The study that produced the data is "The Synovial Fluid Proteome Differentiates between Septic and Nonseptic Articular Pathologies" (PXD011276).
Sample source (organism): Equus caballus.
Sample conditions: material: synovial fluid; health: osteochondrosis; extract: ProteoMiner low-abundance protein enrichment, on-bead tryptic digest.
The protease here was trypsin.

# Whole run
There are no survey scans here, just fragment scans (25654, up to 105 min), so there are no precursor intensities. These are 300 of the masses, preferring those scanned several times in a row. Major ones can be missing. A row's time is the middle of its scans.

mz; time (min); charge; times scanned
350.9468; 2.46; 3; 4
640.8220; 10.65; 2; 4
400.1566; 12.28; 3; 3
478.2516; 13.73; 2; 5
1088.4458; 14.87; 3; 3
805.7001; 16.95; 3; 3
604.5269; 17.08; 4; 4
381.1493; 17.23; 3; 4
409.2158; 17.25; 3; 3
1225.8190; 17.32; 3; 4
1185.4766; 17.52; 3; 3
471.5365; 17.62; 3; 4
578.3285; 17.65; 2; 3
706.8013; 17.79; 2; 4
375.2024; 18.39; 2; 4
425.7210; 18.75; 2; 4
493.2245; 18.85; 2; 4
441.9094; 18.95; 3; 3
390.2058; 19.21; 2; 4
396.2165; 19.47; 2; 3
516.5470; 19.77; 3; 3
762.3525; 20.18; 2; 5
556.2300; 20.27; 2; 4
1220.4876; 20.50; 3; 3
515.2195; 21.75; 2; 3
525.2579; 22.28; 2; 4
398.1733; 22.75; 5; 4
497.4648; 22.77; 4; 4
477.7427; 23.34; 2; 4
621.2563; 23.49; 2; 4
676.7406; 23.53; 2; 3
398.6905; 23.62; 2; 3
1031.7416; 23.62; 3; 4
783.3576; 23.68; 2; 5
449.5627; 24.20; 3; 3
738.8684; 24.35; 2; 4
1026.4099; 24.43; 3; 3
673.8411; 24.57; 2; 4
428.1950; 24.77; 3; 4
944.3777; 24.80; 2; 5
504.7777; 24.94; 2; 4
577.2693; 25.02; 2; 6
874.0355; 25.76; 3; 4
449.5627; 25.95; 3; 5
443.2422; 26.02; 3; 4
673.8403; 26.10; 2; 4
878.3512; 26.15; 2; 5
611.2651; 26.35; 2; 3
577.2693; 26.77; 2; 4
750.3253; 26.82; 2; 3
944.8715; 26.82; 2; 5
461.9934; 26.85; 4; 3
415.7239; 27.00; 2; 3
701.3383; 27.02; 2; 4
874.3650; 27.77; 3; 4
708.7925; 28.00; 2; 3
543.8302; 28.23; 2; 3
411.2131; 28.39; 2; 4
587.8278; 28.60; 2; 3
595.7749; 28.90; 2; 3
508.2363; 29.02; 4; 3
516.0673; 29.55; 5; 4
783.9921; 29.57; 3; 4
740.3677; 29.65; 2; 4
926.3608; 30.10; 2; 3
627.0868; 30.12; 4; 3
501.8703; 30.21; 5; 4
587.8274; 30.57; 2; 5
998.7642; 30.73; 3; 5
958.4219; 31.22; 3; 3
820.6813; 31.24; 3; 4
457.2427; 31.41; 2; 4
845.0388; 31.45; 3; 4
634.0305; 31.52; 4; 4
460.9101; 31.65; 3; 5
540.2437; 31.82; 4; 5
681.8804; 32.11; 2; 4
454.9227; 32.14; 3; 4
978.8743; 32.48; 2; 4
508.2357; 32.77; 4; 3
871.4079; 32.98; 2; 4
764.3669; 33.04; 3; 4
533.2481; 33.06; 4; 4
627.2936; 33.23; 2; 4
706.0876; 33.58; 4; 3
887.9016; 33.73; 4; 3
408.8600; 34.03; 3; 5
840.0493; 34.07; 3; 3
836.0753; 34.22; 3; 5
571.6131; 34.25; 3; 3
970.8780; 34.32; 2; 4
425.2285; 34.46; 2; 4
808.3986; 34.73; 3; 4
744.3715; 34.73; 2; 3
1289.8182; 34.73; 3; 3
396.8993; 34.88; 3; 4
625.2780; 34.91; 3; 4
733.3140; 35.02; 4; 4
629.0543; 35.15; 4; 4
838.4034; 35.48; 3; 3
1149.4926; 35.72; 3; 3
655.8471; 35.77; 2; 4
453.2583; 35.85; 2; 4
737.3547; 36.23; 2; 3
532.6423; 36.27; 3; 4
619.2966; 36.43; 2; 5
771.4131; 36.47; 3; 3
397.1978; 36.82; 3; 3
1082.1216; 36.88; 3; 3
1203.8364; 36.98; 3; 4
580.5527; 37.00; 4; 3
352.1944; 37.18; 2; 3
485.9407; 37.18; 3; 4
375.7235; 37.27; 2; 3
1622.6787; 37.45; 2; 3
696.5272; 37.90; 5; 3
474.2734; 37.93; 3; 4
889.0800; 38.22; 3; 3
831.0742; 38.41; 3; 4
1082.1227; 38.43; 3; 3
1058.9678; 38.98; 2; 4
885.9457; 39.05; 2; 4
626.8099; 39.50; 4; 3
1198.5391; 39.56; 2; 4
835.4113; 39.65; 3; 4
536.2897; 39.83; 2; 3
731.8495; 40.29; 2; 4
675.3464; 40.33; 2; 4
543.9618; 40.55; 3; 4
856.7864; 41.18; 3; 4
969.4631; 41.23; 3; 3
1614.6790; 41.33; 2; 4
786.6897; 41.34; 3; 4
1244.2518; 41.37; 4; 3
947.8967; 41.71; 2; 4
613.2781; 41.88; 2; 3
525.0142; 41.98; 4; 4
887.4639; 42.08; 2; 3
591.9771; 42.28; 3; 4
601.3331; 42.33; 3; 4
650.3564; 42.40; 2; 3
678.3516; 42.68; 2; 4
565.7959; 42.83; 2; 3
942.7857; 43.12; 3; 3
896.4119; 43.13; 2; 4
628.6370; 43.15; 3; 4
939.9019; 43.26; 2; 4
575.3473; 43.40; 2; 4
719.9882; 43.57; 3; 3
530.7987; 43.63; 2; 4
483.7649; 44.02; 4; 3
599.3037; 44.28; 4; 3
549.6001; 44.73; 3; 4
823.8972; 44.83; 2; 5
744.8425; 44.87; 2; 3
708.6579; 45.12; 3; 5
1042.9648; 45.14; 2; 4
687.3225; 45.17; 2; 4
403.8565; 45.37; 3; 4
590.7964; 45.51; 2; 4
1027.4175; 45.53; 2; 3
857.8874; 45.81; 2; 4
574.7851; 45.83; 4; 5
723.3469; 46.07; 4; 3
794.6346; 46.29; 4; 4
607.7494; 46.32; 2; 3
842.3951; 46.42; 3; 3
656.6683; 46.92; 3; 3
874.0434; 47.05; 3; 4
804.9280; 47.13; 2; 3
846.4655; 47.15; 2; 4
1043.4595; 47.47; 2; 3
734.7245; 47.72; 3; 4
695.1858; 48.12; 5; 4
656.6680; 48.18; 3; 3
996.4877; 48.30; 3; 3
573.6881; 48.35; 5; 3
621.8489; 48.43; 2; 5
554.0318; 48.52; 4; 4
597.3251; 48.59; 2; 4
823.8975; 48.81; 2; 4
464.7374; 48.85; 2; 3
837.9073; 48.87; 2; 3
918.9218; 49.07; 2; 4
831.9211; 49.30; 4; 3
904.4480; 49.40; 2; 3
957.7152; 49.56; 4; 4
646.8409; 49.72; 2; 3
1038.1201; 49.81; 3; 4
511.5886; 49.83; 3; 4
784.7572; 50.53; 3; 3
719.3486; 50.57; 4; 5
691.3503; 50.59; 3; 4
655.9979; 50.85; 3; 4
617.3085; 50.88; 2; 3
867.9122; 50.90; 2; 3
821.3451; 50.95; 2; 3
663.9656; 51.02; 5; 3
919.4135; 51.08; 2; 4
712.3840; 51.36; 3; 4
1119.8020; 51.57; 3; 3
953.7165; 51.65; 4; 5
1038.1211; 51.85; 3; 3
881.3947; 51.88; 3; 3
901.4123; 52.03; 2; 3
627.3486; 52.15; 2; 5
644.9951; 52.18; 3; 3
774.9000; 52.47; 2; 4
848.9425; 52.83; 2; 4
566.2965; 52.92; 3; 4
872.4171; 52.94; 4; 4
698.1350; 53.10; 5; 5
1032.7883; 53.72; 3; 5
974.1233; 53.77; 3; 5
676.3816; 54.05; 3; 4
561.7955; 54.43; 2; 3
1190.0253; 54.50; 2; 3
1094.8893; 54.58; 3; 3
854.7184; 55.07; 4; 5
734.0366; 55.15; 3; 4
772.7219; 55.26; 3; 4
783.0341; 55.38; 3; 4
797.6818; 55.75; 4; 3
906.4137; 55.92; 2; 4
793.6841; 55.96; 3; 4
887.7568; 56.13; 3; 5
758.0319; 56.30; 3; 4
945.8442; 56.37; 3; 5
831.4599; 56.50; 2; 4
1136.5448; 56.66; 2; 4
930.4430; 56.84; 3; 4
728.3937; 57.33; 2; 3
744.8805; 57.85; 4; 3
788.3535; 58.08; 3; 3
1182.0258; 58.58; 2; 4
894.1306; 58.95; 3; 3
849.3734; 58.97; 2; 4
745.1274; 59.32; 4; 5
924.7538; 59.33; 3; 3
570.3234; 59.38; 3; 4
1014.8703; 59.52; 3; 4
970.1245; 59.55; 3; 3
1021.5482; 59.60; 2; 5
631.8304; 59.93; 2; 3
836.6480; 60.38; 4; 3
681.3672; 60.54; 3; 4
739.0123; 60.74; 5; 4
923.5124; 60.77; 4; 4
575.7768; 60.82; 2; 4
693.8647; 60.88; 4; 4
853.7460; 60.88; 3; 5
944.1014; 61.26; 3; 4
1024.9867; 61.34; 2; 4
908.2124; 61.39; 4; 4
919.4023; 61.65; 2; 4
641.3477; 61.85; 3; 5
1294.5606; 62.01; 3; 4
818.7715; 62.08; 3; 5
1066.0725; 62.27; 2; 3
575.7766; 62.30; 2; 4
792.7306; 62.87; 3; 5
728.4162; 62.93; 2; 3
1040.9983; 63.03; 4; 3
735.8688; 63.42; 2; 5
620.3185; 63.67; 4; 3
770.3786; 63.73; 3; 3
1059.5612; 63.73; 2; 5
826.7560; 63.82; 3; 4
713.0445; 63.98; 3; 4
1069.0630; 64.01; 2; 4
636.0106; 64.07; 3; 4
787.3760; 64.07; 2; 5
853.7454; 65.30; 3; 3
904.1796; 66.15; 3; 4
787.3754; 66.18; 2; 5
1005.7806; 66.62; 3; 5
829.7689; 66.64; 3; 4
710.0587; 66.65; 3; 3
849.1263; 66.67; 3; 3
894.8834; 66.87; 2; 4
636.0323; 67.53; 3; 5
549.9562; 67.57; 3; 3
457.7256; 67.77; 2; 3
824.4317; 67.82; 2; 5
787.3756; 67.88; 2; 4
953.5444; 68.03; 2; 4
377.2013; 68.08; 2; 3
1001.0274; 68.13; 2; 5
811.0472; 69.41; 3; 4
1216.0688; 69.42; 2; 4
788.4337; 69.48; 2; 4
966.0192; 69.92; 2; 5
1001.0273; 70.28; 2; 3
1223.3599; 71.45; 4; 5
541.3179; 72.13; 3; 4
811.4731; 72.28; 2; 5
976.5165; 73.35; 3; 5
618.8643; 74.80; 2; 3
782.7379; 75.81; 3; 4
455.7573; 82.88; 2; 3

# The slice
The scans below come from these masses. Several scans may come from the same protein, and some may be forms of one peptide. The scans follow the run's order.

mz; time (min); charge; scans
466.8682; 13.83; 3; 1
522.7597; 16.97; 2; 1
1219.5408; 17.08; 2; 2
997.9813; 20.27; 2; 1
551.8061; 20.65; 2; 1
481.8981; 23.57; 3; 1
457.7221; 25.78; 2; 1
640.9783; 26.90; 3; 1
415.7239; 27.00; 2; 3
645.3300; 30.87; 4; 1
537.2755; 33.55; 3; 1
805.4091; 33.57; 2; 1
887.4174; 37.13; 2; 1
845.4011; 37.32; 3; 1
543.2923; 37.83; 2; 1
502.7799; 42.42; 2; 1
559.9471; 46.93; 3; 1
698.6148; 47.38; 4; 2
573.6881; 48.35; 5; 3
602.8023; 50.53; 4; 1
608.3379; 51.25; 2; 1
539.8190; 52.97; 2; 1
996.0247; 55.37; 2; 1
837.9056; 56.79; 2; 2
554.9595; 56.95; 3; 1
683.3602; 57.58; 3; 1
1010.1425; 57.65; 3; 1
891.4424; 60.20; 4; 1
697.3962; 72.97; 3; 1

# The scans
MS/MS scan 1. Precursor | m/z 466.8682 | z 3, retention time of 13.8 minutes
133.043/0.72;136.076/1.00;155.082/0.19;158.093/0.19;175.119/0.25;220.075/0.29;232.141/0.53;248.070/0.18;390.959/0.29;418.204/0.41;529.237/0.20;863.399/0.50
Explained peaks: a1 (133.04); imm(Y) (136.08); PG internal (155.08); y1-NH3 (158.09); y1 (175.12); a2 (220.08); y2 (232.14); b2 (248.07); y4 (418.20); y5-NH3 (529.24); y8 (863.40)
Possible identities: {"C[+57.0215]SC[+57.0215]KPGYQGEGR": "probable, 90%"}
Source protein: a variant or close relative of Signal peptide, CUB and EGF-like domain-containing protein 1 (SCUBE1, F6RWH6)

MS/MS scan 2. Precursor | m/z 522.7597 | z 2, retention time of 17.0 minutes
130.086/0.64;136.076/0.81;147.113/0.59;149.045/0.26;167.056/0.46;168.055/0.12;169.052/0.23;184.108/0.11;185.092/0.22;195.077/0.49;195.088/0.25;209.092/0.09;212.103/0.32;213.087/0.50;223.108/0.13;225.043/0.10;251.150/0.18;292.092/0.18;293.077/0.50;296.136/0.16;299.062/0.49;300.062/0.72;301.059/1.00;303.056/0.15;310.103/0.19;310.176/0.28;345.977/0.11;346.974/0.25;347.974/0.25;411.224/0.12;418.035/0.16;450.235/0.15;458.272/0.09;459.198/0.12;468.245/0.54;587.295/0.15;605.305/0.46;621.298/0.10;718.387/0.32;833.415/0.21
Explained peaks: y1-NH3 (130.09); imm(Y) (136.08); y1 (147.11); a2 (184.11); PD-CO internal (185.09); b2-NH3 (195.08); HG internal (195.09); b2 (212.10); PD internal (213.09); IH internal (251.15); HGT internal (296.14); b3-NH3 (310.10); y2 (310.18); y3 (411.22); y4-H2O (450.24); HGTY internal (459.20); y4 (468.25); y5-H2O (587.30); y5 (605.31); PDIHGT internal (621.30); y6 (718.39); y7 (833.42)
Possible identities: {"NPDIHGTYK": "confident, 99%"}
Source protein: Serpin family F member 1 (SERPINF1, A0A9L0TIY3)

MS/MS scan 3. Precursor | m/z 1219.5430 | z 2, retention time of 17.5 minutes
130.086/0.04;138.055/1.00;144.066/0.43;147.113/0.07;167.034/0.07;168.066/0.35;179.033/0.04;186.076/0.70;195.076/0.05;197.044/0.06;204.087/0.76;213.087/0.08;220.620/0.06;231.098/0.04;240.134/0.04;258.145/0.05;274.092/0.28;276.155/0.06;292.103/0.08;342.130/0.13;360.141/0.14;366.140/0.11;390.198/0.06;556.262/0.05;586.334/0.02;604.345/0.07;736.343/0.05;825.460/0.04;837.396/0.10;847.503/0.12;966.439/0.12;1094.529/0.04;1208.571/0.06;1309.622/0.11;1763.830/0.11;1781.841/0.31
Explained peaks: y1-NH3 (130.09); ox HexNAc fragment (138.06); ox HexNAc fragment (144.07); y1 (147.11); ox HexNAc-2H2O (168.07); ox HexNAc-H2O (186.08); ox HexNAc (204.09); b2-H2O (213.09); b2 (231.10); y2-H2O (258.15); ox NeuAc-H2O (274.09); y2 (276.16); ox NeuAc (292.10); b3-H2O (342.13); b3 (360.14); ox HexHexNAc (366.14); y3 (390.20); b5-H2O (556.26); y7 (736.34); y8 (837.40); y9 (966.44); y10 (1094.53); y11 (1208.57); y12 (1309.62); Y0 (1781.84)
Possible identities: {"ETEITNKETSTSANEK with O-linked sugar of composition HexNAc1Hex1NeuAc1 (+656.228 Da); the site is not settled": "probable, 90%"}
Source protein: Uncharacterized protein (A0A9L0TEW1)

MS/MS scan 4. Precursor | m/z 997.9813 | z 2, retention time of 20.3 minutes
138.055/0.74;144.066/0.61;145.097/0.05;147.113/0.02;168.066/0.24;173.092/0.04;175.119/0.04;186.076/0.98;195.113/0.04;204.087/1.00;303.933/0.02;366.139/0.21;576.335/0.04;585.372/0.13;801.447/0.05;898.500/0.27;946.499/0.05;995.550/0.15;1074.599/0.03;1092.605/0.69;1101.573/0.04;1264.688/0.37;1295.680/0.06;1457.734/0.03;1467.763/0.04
Explained peaks: ox HexNAc fragment (138.06); ox HexNAc fragment (144.07); a2 (145.10); y1 (147.11); ox HexNAc-2H2O (168.07); b2 (173.09); ox HexNAc-H2O (186.08); PP internal (195.11); ox HexNAc (204.09); ox HexHexNAc (366.14); y5 (576.34); y8 (801.45); y9 (898.50); y10 (995.55); y11-H2O (1074.60); y11 (1092.61); Y0 (1264.69); Y1 (1467.76)
Possible identities: {"TAPPPPGASQTIK with O-linked sugar of composition HexNAc2Hex2 (+730.264 Da); the site is not settled": "probable, 90%"}
Source protein: Uncharacterized protein (A0A9L0TEW1)

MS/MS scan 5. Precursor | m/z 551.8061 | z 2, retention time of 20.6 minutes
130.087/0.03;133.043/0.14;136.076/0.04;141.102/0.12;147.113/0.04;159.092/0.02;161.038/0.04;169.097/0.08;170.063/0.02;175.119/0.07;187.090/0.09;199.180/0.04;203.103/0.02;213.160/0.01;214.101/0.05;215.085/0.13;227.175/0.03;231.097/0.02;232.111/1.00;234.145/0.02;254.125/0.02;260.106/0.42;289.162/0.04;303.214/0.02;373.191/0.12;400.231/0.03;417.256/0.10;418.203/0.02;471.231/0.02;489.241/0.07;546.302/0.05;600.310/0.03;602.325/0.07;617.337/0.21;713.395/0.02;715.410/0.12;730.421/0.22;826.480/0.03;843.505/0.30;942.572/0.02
Explained peaks: y1-NH3 (130.09); a1 (133.04); y1 (147.11); LL-CO internal (199.18); VL internal (213.16); LL internal (227.18); a2 (232.11); b2 (260.11); y2 (303.21); b3 (373.19); y3-NH3 (400.23); y3 (417.26); AENR internal (471.23); y4 (546.30); y5-NH3 (600.31); y5 (617.34); y6-NH3 (713.40); y6 (730.42); y7-NH3 (826.48); y7 (843.51); y8 (942.57)
Possible identities: {"C[+57.0215]VLLAENRK": "confident, 99%"}
Source protein: Plasminogen (PLG, A0A9L0SQ87)

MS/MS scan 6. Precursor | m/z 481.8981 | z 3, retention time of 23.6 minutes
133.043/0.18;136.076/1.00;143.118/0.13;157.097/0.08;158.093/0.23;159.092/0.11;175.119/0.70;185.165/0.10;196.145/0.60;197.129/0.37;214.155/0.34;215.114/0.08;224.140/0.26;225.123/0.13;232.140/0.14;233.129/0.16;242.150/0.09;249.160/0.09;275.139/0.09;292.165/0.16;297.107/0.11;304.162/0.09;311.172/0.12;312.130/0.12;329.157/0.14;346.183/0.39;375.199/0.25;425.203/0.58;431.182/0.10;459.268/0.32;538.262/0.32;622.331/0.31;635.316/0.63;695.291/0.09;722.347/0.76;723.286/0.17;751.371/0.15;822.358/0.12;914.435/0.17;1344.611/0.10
Explained peaks: imm(C(cam)) (133.04); imm(Y) (136.08); y1-NH3 (158.09); y1 (175.12); y2-NH3 (215.11); y2 (232.14); y3-NH3 (329.16); y3 (346.18); C[+57.0215]NR internal (431.18); y4 (459.27); y5 (622.33); y6 (751.37); b6 (822.36); y7 (914.44); y10 (1344.61)
Possible identities: {"VC[+57.0215]NRYEYLNGR": "confident, 99%"}
Source protein: Plasminogen (PLG, A0A9L0SQ87)
Probably co-isolated: QLSPYAER/2 at m/z 482.25, with b2 (242.15); y2 (304.16); y3 (375.20); y4 (538.26); y5 (635.32); y6 (722.35)

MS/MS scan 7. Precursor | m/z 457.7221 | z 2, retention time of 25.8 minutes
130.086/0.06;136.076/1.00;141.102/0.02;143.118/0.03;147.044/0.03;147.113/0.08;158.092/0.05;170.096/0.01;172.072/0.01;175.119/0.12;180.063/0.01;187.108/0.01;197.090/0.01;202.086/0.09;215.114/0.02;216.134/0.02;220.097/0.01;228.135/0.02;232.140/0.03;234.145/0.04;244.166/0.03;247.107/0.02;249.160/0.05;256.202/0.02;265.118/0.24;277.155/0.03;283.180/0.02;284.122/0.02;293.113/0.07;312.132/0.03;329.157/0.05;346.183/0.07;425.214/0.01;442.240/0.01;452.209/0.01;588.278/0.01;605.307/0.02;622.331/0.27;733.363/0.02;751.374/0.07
Compared with scan 6, this peptide measures about 529.24 Da lighter. The peaks in common include scan 6's y1, y2, y3, y5 and y6. Moved by the same mass: that scan's b6 to 293.11 (b2 here).
Explained peaks: imm(Y) (136.08); y1-NH3 (158.09); NG internal (172.07); y1 (175.12); y2-NH3 (215.11); LN internal (228.14); y2 (232.14); YL-CO internal (249.16); a2 (265.12); YL internal (277.16); b2 (293.11); y3-NH3 (329.16); y3 (346.18); y4-NH3 (442.24); y5-NH3 (605.31); y5 (622.33); y6-H2O (733.36); y6 (751.37)
Possible identities: {"YEYLNGR": "confident, 98%"}
Source protein: Plasminogen (PLG, A0A9L0SQ87)

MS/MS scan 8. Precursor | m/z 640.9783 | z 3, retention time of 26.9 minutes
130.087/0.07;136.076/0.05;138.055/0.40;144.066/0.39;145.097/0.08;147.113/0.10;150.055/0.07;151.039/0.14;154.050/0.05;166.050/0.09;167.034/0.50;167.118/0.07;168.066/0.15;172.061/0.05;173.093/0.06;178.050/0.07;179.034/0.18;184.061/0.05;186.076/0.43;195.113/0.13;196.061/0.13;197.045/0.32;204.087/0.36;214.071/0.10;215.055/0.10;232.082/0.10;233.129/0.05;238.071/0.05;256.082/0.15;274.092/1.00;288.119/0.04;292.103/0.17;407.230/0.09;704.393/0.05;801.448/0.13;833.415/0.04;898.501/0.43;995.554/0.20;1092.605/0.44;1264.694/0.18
Explained peaks: y1-NH3 (130.09); ox HexNAc fragment (138.06); ox HexNAc fragment (144.07); a2 (145.10); y1 (147.11); PP-CO internal (167.12); ox HexNAc-2H2O (168.07); b2 (173.09); ox HexNAc-H2O (186.08); PP internal (195.11); ox HexNAc (204.09); ox NeuAc-H2O (274.09); ox NeuAc (292.10); y7 (704.39); y8 (801.45); y9 (898.50); y10 (995.55); y11 (1092.61); Y0 (1264.69)
Possible identities: {"TAPPPPGASQTIK and O-linked sugar of composition HexNAc1Hex1NeuAc1 (+656.228 Da), position not fixed by the fragments": "probable, 90%"}
Source protein: Uncharacterized protein (A0A9L0TEW1)

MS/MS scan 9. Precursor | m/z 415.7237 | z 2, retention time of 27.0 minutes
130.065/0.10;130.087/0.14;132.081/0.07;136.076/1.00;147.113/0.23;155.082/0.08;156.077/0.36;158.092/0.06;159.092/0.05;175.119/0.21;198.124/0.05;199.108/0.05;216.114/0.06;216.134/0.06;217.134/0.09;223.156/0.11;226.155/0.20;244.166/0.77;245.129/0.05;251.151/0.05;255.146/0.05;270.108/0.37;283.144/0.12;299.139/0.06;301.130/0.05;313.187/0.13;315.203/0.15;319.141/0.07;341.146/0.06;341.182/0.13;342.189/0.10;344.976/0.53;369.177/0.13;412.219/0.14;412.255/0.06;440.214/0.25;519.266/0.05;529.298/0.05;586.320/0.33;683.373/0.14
Explained peaks: y1-NH3 (130.09); y1 (147.11); a2 (217.13); y2-H2O (226.16); y2 (244.17); b2 (245.13); PGD internal (270.11); y3 (315.20); y7++ (342.19); PGDV internal (369.18); PGDVA internal (440.21); y5 (529.30); y6 (586.32); y7 (683.37)
Possible identities: {"FPGDVAPK": "confident, 99%"}
Source protein: 72 kDa type IV collagenase (MMP2, A0A3Q2H348)

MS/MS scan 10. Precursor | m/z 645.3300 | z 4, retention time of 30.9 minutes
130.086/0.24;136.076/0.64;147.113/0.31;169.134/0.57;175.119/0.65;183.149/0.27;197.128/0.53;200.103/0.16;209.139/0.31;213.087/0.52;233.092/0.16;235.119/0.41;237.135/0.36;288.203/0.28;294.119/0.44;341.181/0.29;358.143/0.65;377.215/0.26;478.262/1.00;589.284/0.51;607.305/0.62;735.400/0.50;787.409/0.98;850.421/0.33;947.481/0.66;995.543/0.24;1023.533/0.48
Explained peaks: nothing assigned
Possible identities: no confident match

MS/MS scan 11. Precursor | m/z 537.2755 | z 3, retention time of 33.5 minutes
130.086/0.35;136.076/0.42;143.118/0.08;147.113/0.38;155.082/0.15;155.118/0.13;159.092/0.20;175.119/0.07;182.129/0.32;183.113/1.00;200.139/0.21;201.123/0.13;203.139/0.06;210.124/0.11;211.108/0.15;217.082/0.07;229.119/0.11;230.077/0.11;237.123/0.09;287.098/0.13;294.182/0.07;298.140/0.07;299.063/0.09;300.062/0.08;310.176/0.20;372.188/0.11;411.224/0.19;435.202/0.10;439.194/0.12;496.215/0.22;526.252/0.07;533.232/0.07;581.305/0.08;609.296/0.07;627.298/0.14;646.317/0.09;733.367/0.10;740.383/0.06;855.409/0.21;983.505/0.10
Explained peaks: y1-NH3 (130.09); imm(Y) (136.08); y1 (147.11); a2 (200.14); DI-CO internal (201.12); b2-H2O (210.12); b2-NH3 (211.11); TD internal (217.08); DI internal (229.12); GGD internal (230.08); GGDG internal (287.10); y2 (310.18); y3 (411.22); b5-H2O (439.19); b6-H2O (496.22); y4 (526.25); b7-H2O (609.30); y6 (740.38); y7 (855.41)
Possible identities: {"QVGGDGIKDITDTYK": "confident, 99%"}
Source protein: Coagulation factor XIII A chain (F13A1, F6UZI2)

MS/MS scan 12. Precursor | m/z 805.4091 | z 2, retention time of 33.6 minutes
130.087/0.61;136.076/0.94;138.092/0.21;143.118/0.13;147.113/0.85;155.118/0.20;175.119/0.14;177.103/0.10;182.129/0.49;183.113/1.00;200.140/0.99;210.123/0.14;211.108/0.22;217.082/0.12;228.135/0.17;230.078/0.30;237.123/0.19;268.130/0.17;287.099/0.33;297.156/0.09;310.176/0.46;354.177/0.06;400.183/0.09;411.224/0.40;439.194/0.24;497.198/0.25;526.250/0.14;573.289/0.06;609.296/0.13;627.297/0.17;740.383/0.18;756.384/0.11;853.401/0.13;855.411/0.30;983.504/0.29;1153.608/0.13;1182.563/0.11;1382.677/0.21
Same neutral mass as scan 11, at another charge and at about the same time. The peaks in common include scan 11's y1, y2, y3, y4, y6 and y7.
Explained peaks: y1-NH3 (130.09); imm(Y) (136.08); y1 (147.11); a2 (200.14); b2-H2O (210.12); b2-NH3 (211.11); TD internal (217.08); b2 (228.14); GGD internal (230.08); b3-NH3 (268.13); GGDG internal (287.10); y2 (310.18); y3 (411.22); b5-H2O (439.19); b6-NH3 (497.20); y4 (526.25); b7-H2O (609.30); y5 (627.30); y6 (740.38); b9-NH3 (853.40); y7 (855.41); b10 (983.50); y10 (1153.61); b12-NH3 (1182.56); y13 (1382.68)
Possible identities: {"QVGGDGIKDITDTYK": "confident, 99%"}
Source protein: Coagulation factor XIII A chain (F13A1, F6UZI2)

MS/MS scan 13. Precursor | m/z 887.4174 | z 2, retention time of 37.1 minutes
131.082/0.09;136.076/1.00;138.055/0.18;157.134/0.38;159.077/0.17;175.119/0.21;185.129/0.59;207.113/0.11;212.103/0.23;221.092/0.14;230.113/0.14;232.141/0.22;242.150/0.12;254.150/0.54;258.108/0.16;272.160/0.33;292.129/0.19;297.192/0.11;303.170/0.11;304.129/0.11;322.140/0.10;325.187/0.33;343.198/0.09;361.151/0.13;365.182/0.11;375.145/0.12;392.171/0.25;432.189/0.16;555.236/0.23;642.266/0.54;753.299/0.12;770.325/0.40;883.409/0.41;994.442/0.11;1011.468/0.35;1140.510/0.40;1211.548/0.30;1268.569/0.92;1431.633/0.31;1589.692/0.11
Explained peaks: AS-CO internal (131.08); imm(Y) (136.08); a2 (157.13); AS internal (159.08); y1 (175.12); b2 (185.13); ASA-H2O internal (212.10); YG internal (221.09); ASA internal (230.11); y2 (232.14); QL internal (242.15); b3-H2O (254.15); EQ internal (258.11); b3 (272.16); AYG internal (292.13); SAY-H2O internal (304.13); SAY internal (322.14); b4-H2O (325.19); b4 (343.20); y3-NH3 (375.15); y3 (392.17); y4 (555.24); y5 (642.27); y6-NH3 (753.30); y6 (770.33); y7 (883.41); y8-NH3 (994.44); y8 (1011.47); y9 (1140.51); y10 (1211.55); y11 (1268.57); y12 (1431.63); y14 (1589.69)
Possible identities: {"LASAYGAEQLQSYC[+57.0215]GR": "confident, 99%"}
Source protein: Galectin-3-binding protein (LGALS3BP, A0A3Q2I8H8)

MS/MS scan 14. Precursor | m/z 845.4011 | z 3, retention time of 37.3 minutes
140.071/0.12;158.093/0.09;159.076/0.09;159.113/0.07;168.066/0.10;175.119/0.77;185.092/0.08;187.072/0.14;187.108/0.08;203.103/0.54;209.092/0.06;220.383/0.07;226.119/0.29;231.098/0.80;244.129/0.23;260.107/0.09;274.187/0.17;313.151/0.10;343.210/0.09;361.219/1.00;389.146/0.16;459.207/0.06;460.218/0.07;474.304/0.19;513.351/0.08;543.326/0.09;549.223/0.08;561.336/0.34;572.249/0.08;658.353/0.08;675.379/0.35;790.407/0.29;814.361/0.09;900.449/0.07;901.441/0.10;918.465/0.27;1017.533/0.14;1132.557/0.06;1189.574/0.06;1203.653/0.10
Explained peaks: nothing assigned
Possible identities: unknown

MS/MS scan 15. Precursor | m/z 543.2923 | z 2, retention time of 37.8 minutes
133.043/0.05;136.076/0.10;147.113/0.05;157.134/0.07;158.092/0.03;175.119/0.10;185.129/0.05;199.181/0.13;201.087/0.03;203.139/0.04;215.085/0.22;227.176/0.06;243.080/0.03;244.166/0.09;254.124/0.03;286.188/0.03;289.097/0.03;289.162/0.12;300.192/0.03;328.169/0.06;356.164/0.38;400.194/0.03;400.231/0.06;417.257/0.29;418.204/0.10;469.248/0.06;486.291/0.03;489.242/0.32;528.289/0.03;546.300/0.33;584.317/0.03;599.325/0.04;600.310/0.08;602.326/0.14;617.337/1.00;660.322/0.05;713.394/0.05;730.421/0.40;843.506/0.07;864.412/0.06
Against scan 5, this peptide measures about 17.03 Da lighter. Shared peaks include scan 5's y1, y3, y4, y5, y6 and y7. Moved by the same mass: that scan's b2 to 243.08, b3 to 356.16.
Explained peaks: y1 (147.11); LA-CO internal (157.13); LA internal (185.13); LL-CO internal (199.18); AE internal (201.09); a2 (215.09); LL internal (227.18); b2 (243.08); y2-NH3 (286.19); a3 (328.17); b3 (356.16); ENR internal (400.19); y3-NH3 (400.23); y3 (417.26); b4 (469.25); y4-H2O (528.29); y4 (546.30); y5-H2O (599.33); y5-NH3 (600.31); y5 (617.34); y6-NH3 (713.39); y6 (730.42); y7 (843.51)
Possible identities: {"C[+39.9949]VLLAENRK": "likely, 75%", "another sequence or form": "unlikely, 25%"}
Source protein: Plasminogen (PLG, A0A9L0SQ87), if the peptide is right

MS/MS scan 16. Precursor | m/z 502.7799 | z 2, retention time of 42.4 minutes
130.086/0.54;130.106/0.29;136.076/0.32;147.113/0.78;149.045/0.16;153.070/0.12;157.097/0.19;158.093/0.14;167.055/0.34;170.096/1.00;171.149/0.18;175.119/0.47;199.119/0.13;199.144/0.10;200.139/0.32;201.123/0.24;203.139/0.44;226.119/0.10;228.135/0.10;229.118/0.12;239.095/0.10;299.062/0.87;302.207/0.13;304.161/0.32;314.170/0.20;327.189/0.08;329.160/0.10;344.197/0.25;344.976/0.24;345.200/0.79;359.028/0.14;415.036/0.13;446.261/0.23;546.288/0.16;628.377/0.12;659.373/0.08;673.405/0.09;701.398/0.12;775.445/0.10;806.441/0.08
Explained peaks: y1-NH3 (158.09); y1 (175.12); y2 (304.16); y4 (546.29); b6 (701.40)
Possible identities: {"RSKSIEER": "probable, 90%"}
Source protein: R3H domain containing 1 (R3HDM1, F7BV72)

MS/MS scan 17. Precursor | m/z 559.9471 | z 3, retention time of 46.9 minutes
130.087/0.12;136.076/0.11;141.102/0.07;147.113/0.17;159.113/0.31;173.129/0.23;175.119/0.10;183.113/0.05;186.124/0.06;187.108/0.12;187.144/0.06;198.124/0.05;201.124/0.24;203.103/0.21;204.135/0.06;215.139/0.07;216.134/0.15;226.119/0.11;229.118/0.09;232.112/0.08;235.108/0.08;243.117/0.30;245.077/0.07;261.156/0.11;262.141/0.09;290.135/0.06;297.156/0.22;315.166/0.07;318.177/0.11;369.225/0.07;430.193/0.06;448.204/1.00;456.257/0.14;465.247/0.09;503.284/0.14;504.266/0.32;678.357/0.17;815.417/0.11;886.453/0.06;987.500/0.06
Explained peaks: y1-NH3 (130.09); y1 (147.11); a2 (173.13); b2-H2O (183.11); b2 (201.12); y2 (261.16); y3 (318.18); y4 (465.25); y7 (678.36); y8 (815.42); y9 (886.45); y10 (987.50)
Possible identities: {"LSVEDFTAHGGVFGNK": "confident, 99%"}
Source protein: ATPase H+ transporting accessory protein 1 (ATP6AP1, F7DG10)

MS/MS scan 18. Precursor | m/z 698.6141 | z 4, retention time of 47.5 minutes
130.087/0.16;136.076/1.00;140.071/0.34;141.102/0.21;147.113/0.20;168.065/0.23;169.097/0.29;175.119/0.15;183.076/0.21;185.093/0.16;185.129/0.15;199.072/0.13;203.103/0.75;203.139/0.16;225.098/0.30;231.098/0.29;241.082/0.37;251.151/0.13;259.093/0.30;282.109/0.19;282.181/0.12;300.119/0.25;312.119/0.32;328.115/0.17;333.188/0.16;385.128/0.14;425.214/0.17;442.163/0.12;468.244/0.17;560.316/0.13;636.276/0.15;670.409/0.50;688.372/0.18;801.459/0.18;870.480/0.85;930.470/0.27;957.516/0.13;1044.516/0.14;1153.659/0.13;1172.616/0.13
Explained peaks: y1-NH3 (130.09); imm(Y) (136.08); y1 (147.11); a2 (203.10); b2 (231.10); b3-H2O (300.12); SSIH internal (425.21); YYD internal (442.16); y4 (468.24); y8 (930.47); y9 (1044.52); y10 (1172.62)
Possible identities: {"TESSIHLALYYDLIKNPDIHGTYK": "probable, 90%"}
Source protein: Serpin family F member 1 (SERPINF1, A0A9L0TIY3)

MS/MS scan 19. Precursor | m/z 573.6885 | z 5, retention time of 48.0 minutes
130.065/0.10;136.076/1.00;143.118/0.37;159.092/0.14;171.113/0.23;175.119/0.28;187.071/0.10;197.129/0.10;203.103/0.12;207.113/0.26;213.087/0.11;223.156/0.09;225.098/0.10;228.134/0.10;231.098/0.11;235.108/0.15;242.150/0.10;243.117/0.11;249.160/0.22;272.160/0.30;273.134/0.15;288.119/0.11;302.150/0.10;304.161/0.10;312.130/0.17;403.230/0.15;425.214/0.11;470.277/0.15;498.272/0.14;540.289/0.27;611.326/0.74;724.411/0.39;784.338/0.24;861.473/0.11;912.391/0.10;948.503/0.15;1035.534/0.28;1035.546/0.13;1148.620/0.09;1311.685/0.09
Explained peaks: imm(Y) (136.08); GL-CO internal (143.12); imm(W) (159.09); GL internal (171.11); y1 (175.12); EG internal (187.07); TE-CO internal (203.10); AY-CO internal (207.11); DP internal (213.09); SH internal (225.10); GLG internal (228.13); TE internal (231.10); AY internal (235.11); GLA internal (242.15); a2 (273.13); TEG internal (288.12); y2 (304.16); SSH internal (312.13); y3 (403.23); LSSH internal (425.21); y4 (540.29); y5 (611.33); y6 (724.41); b6 (784.34); y7 (861.47); b7 (912.39); y8 (948.50); y9 (1035.53); y10 (1148.62); y11 (1311.69)
Possible identities: {"NWRDPDQTEGLGLAYLSSHIAHVER": "confident, 99%"}
Source protein: Gelsolin (GSN, Q28372)

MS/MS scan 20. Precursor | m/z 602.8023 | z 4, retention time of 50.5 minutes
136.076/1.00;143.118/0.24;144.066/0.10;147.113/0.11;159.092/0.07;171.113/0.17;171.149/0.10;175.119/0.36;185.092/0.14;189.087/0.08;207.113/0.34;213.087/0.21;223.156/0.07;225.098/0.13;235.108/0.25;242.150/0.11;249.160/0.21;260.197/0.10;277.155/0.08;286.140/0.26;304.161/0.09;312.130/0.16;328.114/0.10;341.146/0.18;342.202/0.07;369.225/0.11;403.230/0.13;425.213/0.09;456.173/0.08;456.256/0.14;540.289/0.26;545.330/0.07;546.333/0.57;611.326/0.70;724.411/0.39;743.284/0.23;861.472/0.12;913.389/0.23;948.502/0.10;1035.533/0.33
Compared with scan 19, the neutral mass is about 456.23 Da lighter. The peaks in common include scan 19's y2, y3, y4, y5, y6, y7, y8 and y9. Shifted by that mass: scan 19's b6 to 328.11 (b3 here), b7 to 456.17 (b4 here).
Explained peaks: imm(Y) (136.08); GL-CO internal (143.12); GL internal (171.11); y1 (175.12); a2 (185.09); AY-CO internal (207.11); b2 (213.09); SH internal (225.10); AY internal (235.11); GLA internal (242.15); YL-CO internal (249.16); YL internal (277.16); y2 (304.16); SSH internal (312.13); b3 (328.11); PDQ internal (341.15); y3 (403.23); LSSH internal (425.21); b4 (456.17); y4 (540.29); y5 (611.33); y6 (724.41); b7 (743.28); y7 (861.47); b9 (913.39); y8 (948.50); y9 (1035.53)
Possible identities: {"DPDQTEGLGLAYLSSHIAHVER": "confident, 99%"}
Source protein: Gelsolin (GSN, Q28372)

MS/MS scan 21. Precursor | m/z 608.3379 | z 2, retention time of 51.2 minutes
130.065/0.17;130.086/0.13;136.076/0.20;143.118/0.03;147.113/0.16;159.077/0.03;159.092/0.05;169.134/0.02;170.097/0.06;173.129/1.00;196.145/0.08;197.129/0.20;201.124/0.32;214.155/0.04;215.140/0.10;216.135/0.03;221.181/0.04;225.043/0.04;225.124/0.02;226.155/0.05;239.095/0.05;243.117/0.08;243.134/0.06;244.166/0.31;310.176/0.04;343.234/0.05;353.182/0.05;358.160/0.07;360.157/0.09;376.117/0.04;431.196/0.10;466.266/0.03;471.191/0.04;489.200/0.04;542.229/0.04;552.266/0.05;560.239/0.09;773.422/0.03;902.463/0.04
Explained peaks: y1-NH3 (130.09); y1 (147.11); VP-CO internal (169.13); a2 (173.13); VP internal (197.13); b2 (201.12); IE-CO internal (215.14); IE-H2O internal (225.12); y2-H2O (226.16); IE internal (243.13); y2 (244.17); y3 (343.23); IED internal (358.16); DML internal (360.16); EDM internal (376.12); DMLA internal (431.20); IEDM internal (489.20); y7 (773.42); y8 (902.46)
Possible identities: {"TVIEDMLAVPK": "confident, 99%"}
Source protein: Growth arrest specific 1 (GAS1, A0A9L0R3U8)

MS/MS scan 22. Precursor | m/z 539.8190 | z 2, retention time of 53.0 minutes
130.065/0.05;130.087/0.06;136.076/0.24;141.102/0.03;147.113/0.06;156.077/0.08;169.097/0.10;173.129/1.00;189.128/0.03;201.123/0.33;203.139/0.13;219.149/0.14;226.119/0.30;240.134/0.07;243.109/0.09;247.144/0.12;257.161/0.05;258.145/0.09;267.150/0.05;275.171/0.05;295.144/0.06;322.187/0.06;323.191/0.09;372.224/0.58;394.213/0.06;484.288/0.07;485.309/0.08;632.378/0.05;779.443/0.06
Explained peaks: y1-NH3 (130.09); y1 (147.11); a2 (173.13); b2 (201.12); VF-CO internal (219.15); PQ internal (226.12); VF internal (247.14); y2-H2O (257.16); y2-NH3 (258.15); FF-CO internal (267.15); y2 (275.17); FF internal (295.14); y3 (372.22); VFF internal (394.21); y4 (485.31); y5 (632.38); y6 (779.44)
Possible identities: {"SIVFFLPQK": "confident, 99%"}
Source protein: Serpin family F member 1 (SERPINF1, A0A9L0TIY3)

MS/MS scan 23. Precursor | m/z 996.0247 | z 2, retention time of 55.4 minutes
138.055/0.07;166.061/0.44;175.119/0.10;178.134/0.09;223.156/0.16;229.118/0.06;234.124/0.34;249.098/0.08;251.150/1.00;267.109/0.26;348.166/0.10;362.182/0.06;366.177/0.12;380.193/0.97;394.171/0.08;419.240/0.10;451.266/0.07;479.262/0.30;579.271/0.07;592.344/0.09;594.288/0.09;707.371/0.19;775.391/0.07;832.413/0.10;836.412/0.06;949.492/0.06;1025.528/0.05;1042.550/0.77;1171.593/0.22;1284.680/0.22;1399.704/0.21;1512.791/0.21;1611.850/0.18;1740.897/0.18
Explained peaks: y1 (175.12); a2 (223.16); EV internal (229.12); HE-H2O internal (249.10); b2 (251.15); HE internal (267.11); HEV-H2O internal (348.17); b3-H2O (362.18); HEV internal (366.18); b3 (380.19); y3 (419.24); a4 (451.27); b4 (479.26); y4 (579.27); b5 (592.34); b6 (707.37); y6 (775.39); y7 (832.41); b8 (949.49); y9-NH3 (1025.53); y9 (1042.55); y10 (1171.59); y11 (1284.68); y12 (1399.70); y13 (1512.79); y14 (1611.85); y15 (1740.90)
Possible identities: {"IHEVLDLEPLGPVC[+57.0215]PFR": "confident, 99%"}
Source protein: Decorin (DCN, O46542)

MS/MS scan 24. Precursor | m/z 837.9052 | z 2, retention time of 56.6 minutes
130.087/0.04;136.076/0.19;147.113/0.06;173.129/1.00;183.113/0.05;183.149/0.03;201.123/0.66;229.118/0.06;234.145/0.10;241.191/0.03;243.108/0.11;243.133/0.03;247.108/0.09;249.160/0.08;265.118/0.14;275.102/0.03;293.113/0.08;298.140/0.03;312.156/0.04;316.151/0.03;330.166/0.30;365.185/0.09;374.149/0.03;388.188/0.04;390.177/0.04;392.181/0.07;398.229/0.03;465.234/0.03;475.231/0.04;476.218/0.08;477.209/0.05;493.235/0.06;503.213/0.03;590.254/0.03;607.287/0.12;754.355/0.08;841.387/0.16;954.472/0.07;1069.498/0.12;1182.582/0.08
Explained peaks: y1-NH3 (130.09); imm(Y) (136.08); y1 (147.11); a2 (173.13); b2-H2O (183.11); b2 (201.12); LD internal (229.12); y2 (234.15); NQ internal (243.11); LE internal (243.13); EY-CO internal (265.12); EY-H2O internal (275.10); EY internal (293.11); DLS-H2O internal (298.14); b3-H2O (312.16); DLS internal (316.15); b3 (330.17); y3 (365.19); NQM internal (374.15); FNQ internal (390.18); YLD internal (392.18); y4-H2O (475.23); y4-NH3 (476.22); SFNQ internal (477.21); y5 (607.29); y6 (754.36); y7 (841.39); y8 (954.47); y9 (1069.50)
Possible identities: {"SLEYLDLSFNQMSK": "confident, 99%"}
Source protein: Lumican (LUM, A0A9L0T021)

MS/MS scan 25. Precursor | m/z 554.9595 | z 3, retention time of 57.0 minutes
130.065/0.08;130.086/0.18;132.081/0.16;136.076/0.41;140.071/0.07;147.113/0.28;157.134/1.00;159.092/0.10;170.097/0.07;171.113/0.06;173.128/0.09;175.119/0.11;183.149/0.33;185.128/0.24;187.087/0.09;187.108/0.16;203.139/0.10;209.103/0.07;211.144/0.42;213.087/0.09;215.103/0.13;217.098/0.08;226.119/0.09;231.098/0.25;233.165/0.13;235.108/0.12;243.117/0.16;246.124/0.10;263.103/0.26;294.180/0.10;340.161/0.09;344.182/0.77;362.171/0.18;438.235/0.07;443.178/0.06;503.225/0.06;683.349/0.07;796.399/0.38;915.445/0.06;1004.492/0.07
Explained peaks: y1-NH3 (130.09); imm(Y) (136.08); y1 (147.11); a2 (157.13); b2 (185.13); y2 (294.18); PQN internal (340.16); FDV internal (362.17); PQNY internal (503.23); y6 (796.40); y8 (1004.49)
Possible identities: {"ALFDVLAHPQNYFK": "probable, 90%"}
Source protein: Signal peptide, CUB and EGF-like domain-containing protein 1 (SCUBE1, F6RWH6)

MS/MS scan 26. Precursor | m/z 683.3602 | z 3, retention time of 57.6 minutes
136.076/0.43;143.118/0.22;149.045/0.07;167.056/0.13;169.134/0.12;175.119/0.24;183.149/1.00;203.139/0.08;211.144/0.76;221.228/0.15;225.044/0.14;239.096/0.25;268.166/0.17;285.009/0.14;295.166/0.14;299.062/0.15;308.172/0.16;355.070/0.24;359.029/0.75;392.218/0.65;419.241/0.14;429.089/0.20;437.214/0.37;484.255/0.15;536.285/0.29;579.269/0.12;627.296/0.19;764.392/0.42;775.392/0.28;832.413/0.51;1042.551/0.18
Relative to scan 23, this peptide measures about 57.02 Da heavier. Shared peaks include scan 23's y1, y3, y4, y6, y7 and y9. Moved by the same mass: that scan's b2 to 308.17, b3 to 437.21, b4 to 536.29, b6 to 764.39.
Explained peaks: a1 (143.12); y1 (175.12); PLG internal (268.17); b2 (308.17); y3 (419.24); b3 (437.21); b4 (536.29); y4 (579.27); b6 (764.39); y6 (775.39); y7 (832.41); y9 (1042.55)
Possible identities: {"[+57.0215]-IHEVLDLEPLGPVC[+57.0215]PFR": "likely, 65%", "IH[+57.0215]EVLDLEPLGPVC[+57.0215]PFR": "unlikely, 10%", "another sequence or form": "unlikely, 25%"}
Source protein: Decorin (DCN, O46542), if the peptide is right

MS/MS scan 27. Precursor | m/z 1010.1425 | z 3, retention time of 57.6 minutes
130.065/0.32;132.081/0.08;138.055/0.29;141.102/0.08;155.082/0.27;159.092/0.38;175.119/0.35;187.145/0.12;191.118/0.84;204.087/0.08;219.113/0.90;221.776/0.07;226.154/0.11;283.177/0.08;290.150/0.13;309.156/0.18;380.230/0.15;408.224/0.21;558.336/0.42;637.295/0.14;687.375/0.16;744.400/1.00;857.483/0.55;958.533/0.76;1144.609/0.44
Explained peaks: PG internal (155.08); imm(W) (159.09); y1 (175.12); a2 (191.12); b2 (219.11); b3 (290.15); PGPG internal (309.16); PGPGV internal (408.22); y5 (558.34); y6 (687.38); y7 (744.40); y8 (857.48); y9 (958.53); y10 (1144.61)
Possible identities: {"AFAPGPGVGGDSHFDDDELWTLGEGQVVR": "probable, 90%"}
Source protein: 72 kDa type IV collagenase (MMP2, A0A3Q2H348)

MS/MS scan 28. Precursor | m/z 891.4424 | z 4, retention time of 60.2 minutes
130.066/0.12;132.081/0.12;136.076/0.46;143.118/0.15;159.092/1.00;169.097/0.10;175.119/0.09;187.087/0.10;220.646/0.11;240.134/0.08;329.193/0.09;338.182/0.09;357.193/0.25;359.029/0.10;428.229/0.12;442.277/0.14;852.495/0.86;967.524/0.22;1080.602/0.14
Explained peaks: imm(Y) (136.08); a2 (143.12); imm(W) (159.09); AP internal (169.10); y1 (175.12); APA internal (240.13); y3 (329.19); b3 (357.19); b4 (428.23); y4 (442.28); y8 (852.50); y9 (967.52); y10 (1080.60)
Possible identities: {"GLWAPAADTHEGHITSDMQLSTYLDPALELGPR": "probable, 90%"}
Source protein: ATPase H+ transporting accessory protein 1 (ATP6AP1, F7DG10)

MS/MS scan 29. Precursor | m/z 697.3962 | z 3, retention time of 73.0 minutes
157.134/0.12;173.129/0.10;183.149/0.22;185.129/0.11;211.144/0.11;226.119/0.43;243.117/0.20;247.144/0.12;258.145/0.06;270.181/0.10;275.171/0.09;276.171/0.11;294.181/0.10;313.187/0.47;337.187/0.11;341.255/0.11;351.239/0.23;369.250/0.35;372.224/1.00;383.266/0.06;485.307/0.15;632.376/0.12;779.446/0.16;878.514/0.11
Compared with scan 22, the neutral mass is about 1011.54 Da heavier. The peaks in common include scan 22's y2, y3, y4, y5 and y6.
Explained peaks: a2 (157.13); LP-CO internal (183.15); b2 (185.13); LP internal (211.14); PQ internal (226.12); VF internal (247.14); y2-NH3 (258.15); y2 (275.17); b3 (313.19); y3 (372.22); y4 (485.31); y5 (632.38); y6 (779.45); y7 (878.51)
Possible identities: {"IAQLPLTGSMSIVFFLPQK": "probable, 90%"}
Source protein: Serpin family F member 1 (SERPINF1, A0A9L0TIY3)

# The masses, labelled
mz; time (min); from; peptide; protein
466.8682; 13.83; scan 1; C[+57.0215]SC[+57.0215]KPGYQGEGR; a variant or close relative of SCUBE1
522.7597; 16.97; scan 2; NPDIHGTYK; SERPINF1
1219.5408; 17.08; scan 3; ETEITNKETSTSANEK + O-linked sugar of composition HexNAc1Hex1NeuAc1 (+656.228 Da) (site open); Uncharacterized protein (A0A9L0TEW1)
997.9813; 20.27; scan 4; TAPPPPGASQTIK + O-linked sugar of composition HexNAc2Hex2 (+730.264 Da) (site open); Uncharacterized protein (A0A9L0TEW1)
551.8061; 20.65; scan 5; C[+57.0215]VLLAENRK; PLG
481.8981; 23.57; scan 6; VC[+57.0215]NRYEYLNGR; PLG
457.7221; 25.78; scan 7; YEYLNGR; PLG
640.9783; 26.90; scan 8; TAPPPPGASQTIK + O-linked sugar of composition HexNAc1Hex1NeuAc1 (+656.228 Da) (site open); Uncharacterized protein (A0A9L0TEW1)
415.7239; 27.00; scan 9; FPGDVAPK; MMP2
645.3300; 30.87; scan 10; no label; -
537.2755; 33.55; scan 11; QVGGDGIKDITDTYK; F13A1
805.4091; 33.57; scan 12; QVGGDGIKDITDTYK; F13A1
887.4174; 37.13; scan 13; LASAYGAEQLQSYC[+57.0215]GR; LGALS3BP
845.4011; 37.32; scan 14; no label; -
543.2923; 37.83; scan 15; C[+39.9949]VLLAENRK (uncertain); PLG, if the peptide is right
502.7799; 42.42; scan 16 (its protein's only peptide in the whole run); RSKSIEER; R3HDM1 (rests on one peptide)
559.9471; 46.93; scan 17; LSVEDFTAHGGVFGNK; ATP6AP1
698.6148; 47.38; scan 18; TESSIHLALYYDLIKNPDIHGTYK; SERPINF1
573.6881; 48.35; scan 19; NWRDPDQTEGLGLAYLSSHIAHVER; GSN
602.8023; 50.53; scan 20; DPDQTEGLGLAYLSSHIAHVER; GSN
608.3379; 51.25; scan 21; TVIEDMLAVPK; GAS1
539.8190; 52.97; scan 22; SIVFFLPQK; SERPINF1
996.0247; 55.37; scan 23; IHEVLDLEPLGPVC[+57.0215]PFR; DCN
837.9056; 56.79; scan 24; SLEYLDLSFNQMSK; LUM
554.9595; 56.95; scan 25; ALFDVLAHPQNYFK; SCUBE1
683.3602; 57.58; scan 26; [+57.0215]-IHEVLDLEPLGPVC[+57.0215]PFR (uncertain); DCN, if the peptide is right
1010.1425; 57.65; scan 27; AFAPGPGVGGDSHFDDDELWTLGEGQVVR; MMP2
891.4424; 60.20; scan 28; GLWAPAADTHEGHITSDMQLSTYLDPALELGPR; ATP6AP1
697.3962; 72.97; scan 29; IAQLPLTGSMSIVFFLPQK; SERPINF1

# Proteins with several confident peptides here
- Scans 1 and 25: 2 peptides of Signal peptide, CUB and EGF-like domain-containing protein 1 (SCUBE1, F6RWH6) or of its close relatives.
- Scans 2, 18, 22 and 29: 4 peptides of Serpin family F member 1 (SERPINF1, A0A9L0TIY3). These scans cover residues 109-132 and 272-290 of its 426 residues.
- Scans 3, 4 and 8: 2 peptides of Uncharacterized protein (A0A9L0TEW1). These scans cover residues 27-39 and 196-211 of its 333 residues.
- Scans 5, 6 and 7: 3 peptides of Plasminogen (PLG, A0A9L0SQ87). These scans cover residues 140-148 and 796-806 of its 878 residues. Scan 15 may belong here too.
- Scans 9 and 27: 2 peptides of 72 kDa type IV collagenase (MMP2, A0A3Q2H348). These scans cover residues 38-45 and 195-223 of its 659 residues.
- Scans 17 and 28: 2 peptides of ATPase H+ transporting accessory protein 1 (ATP6AP1, F7DG10). These scans cover residues 51-83 and 93-108 of its 476 residues.
- Scans 19 and 20: 2 peptides of Gelsolin (GSN, Q28372). These scans cover residues 344-368 of its 731 residues.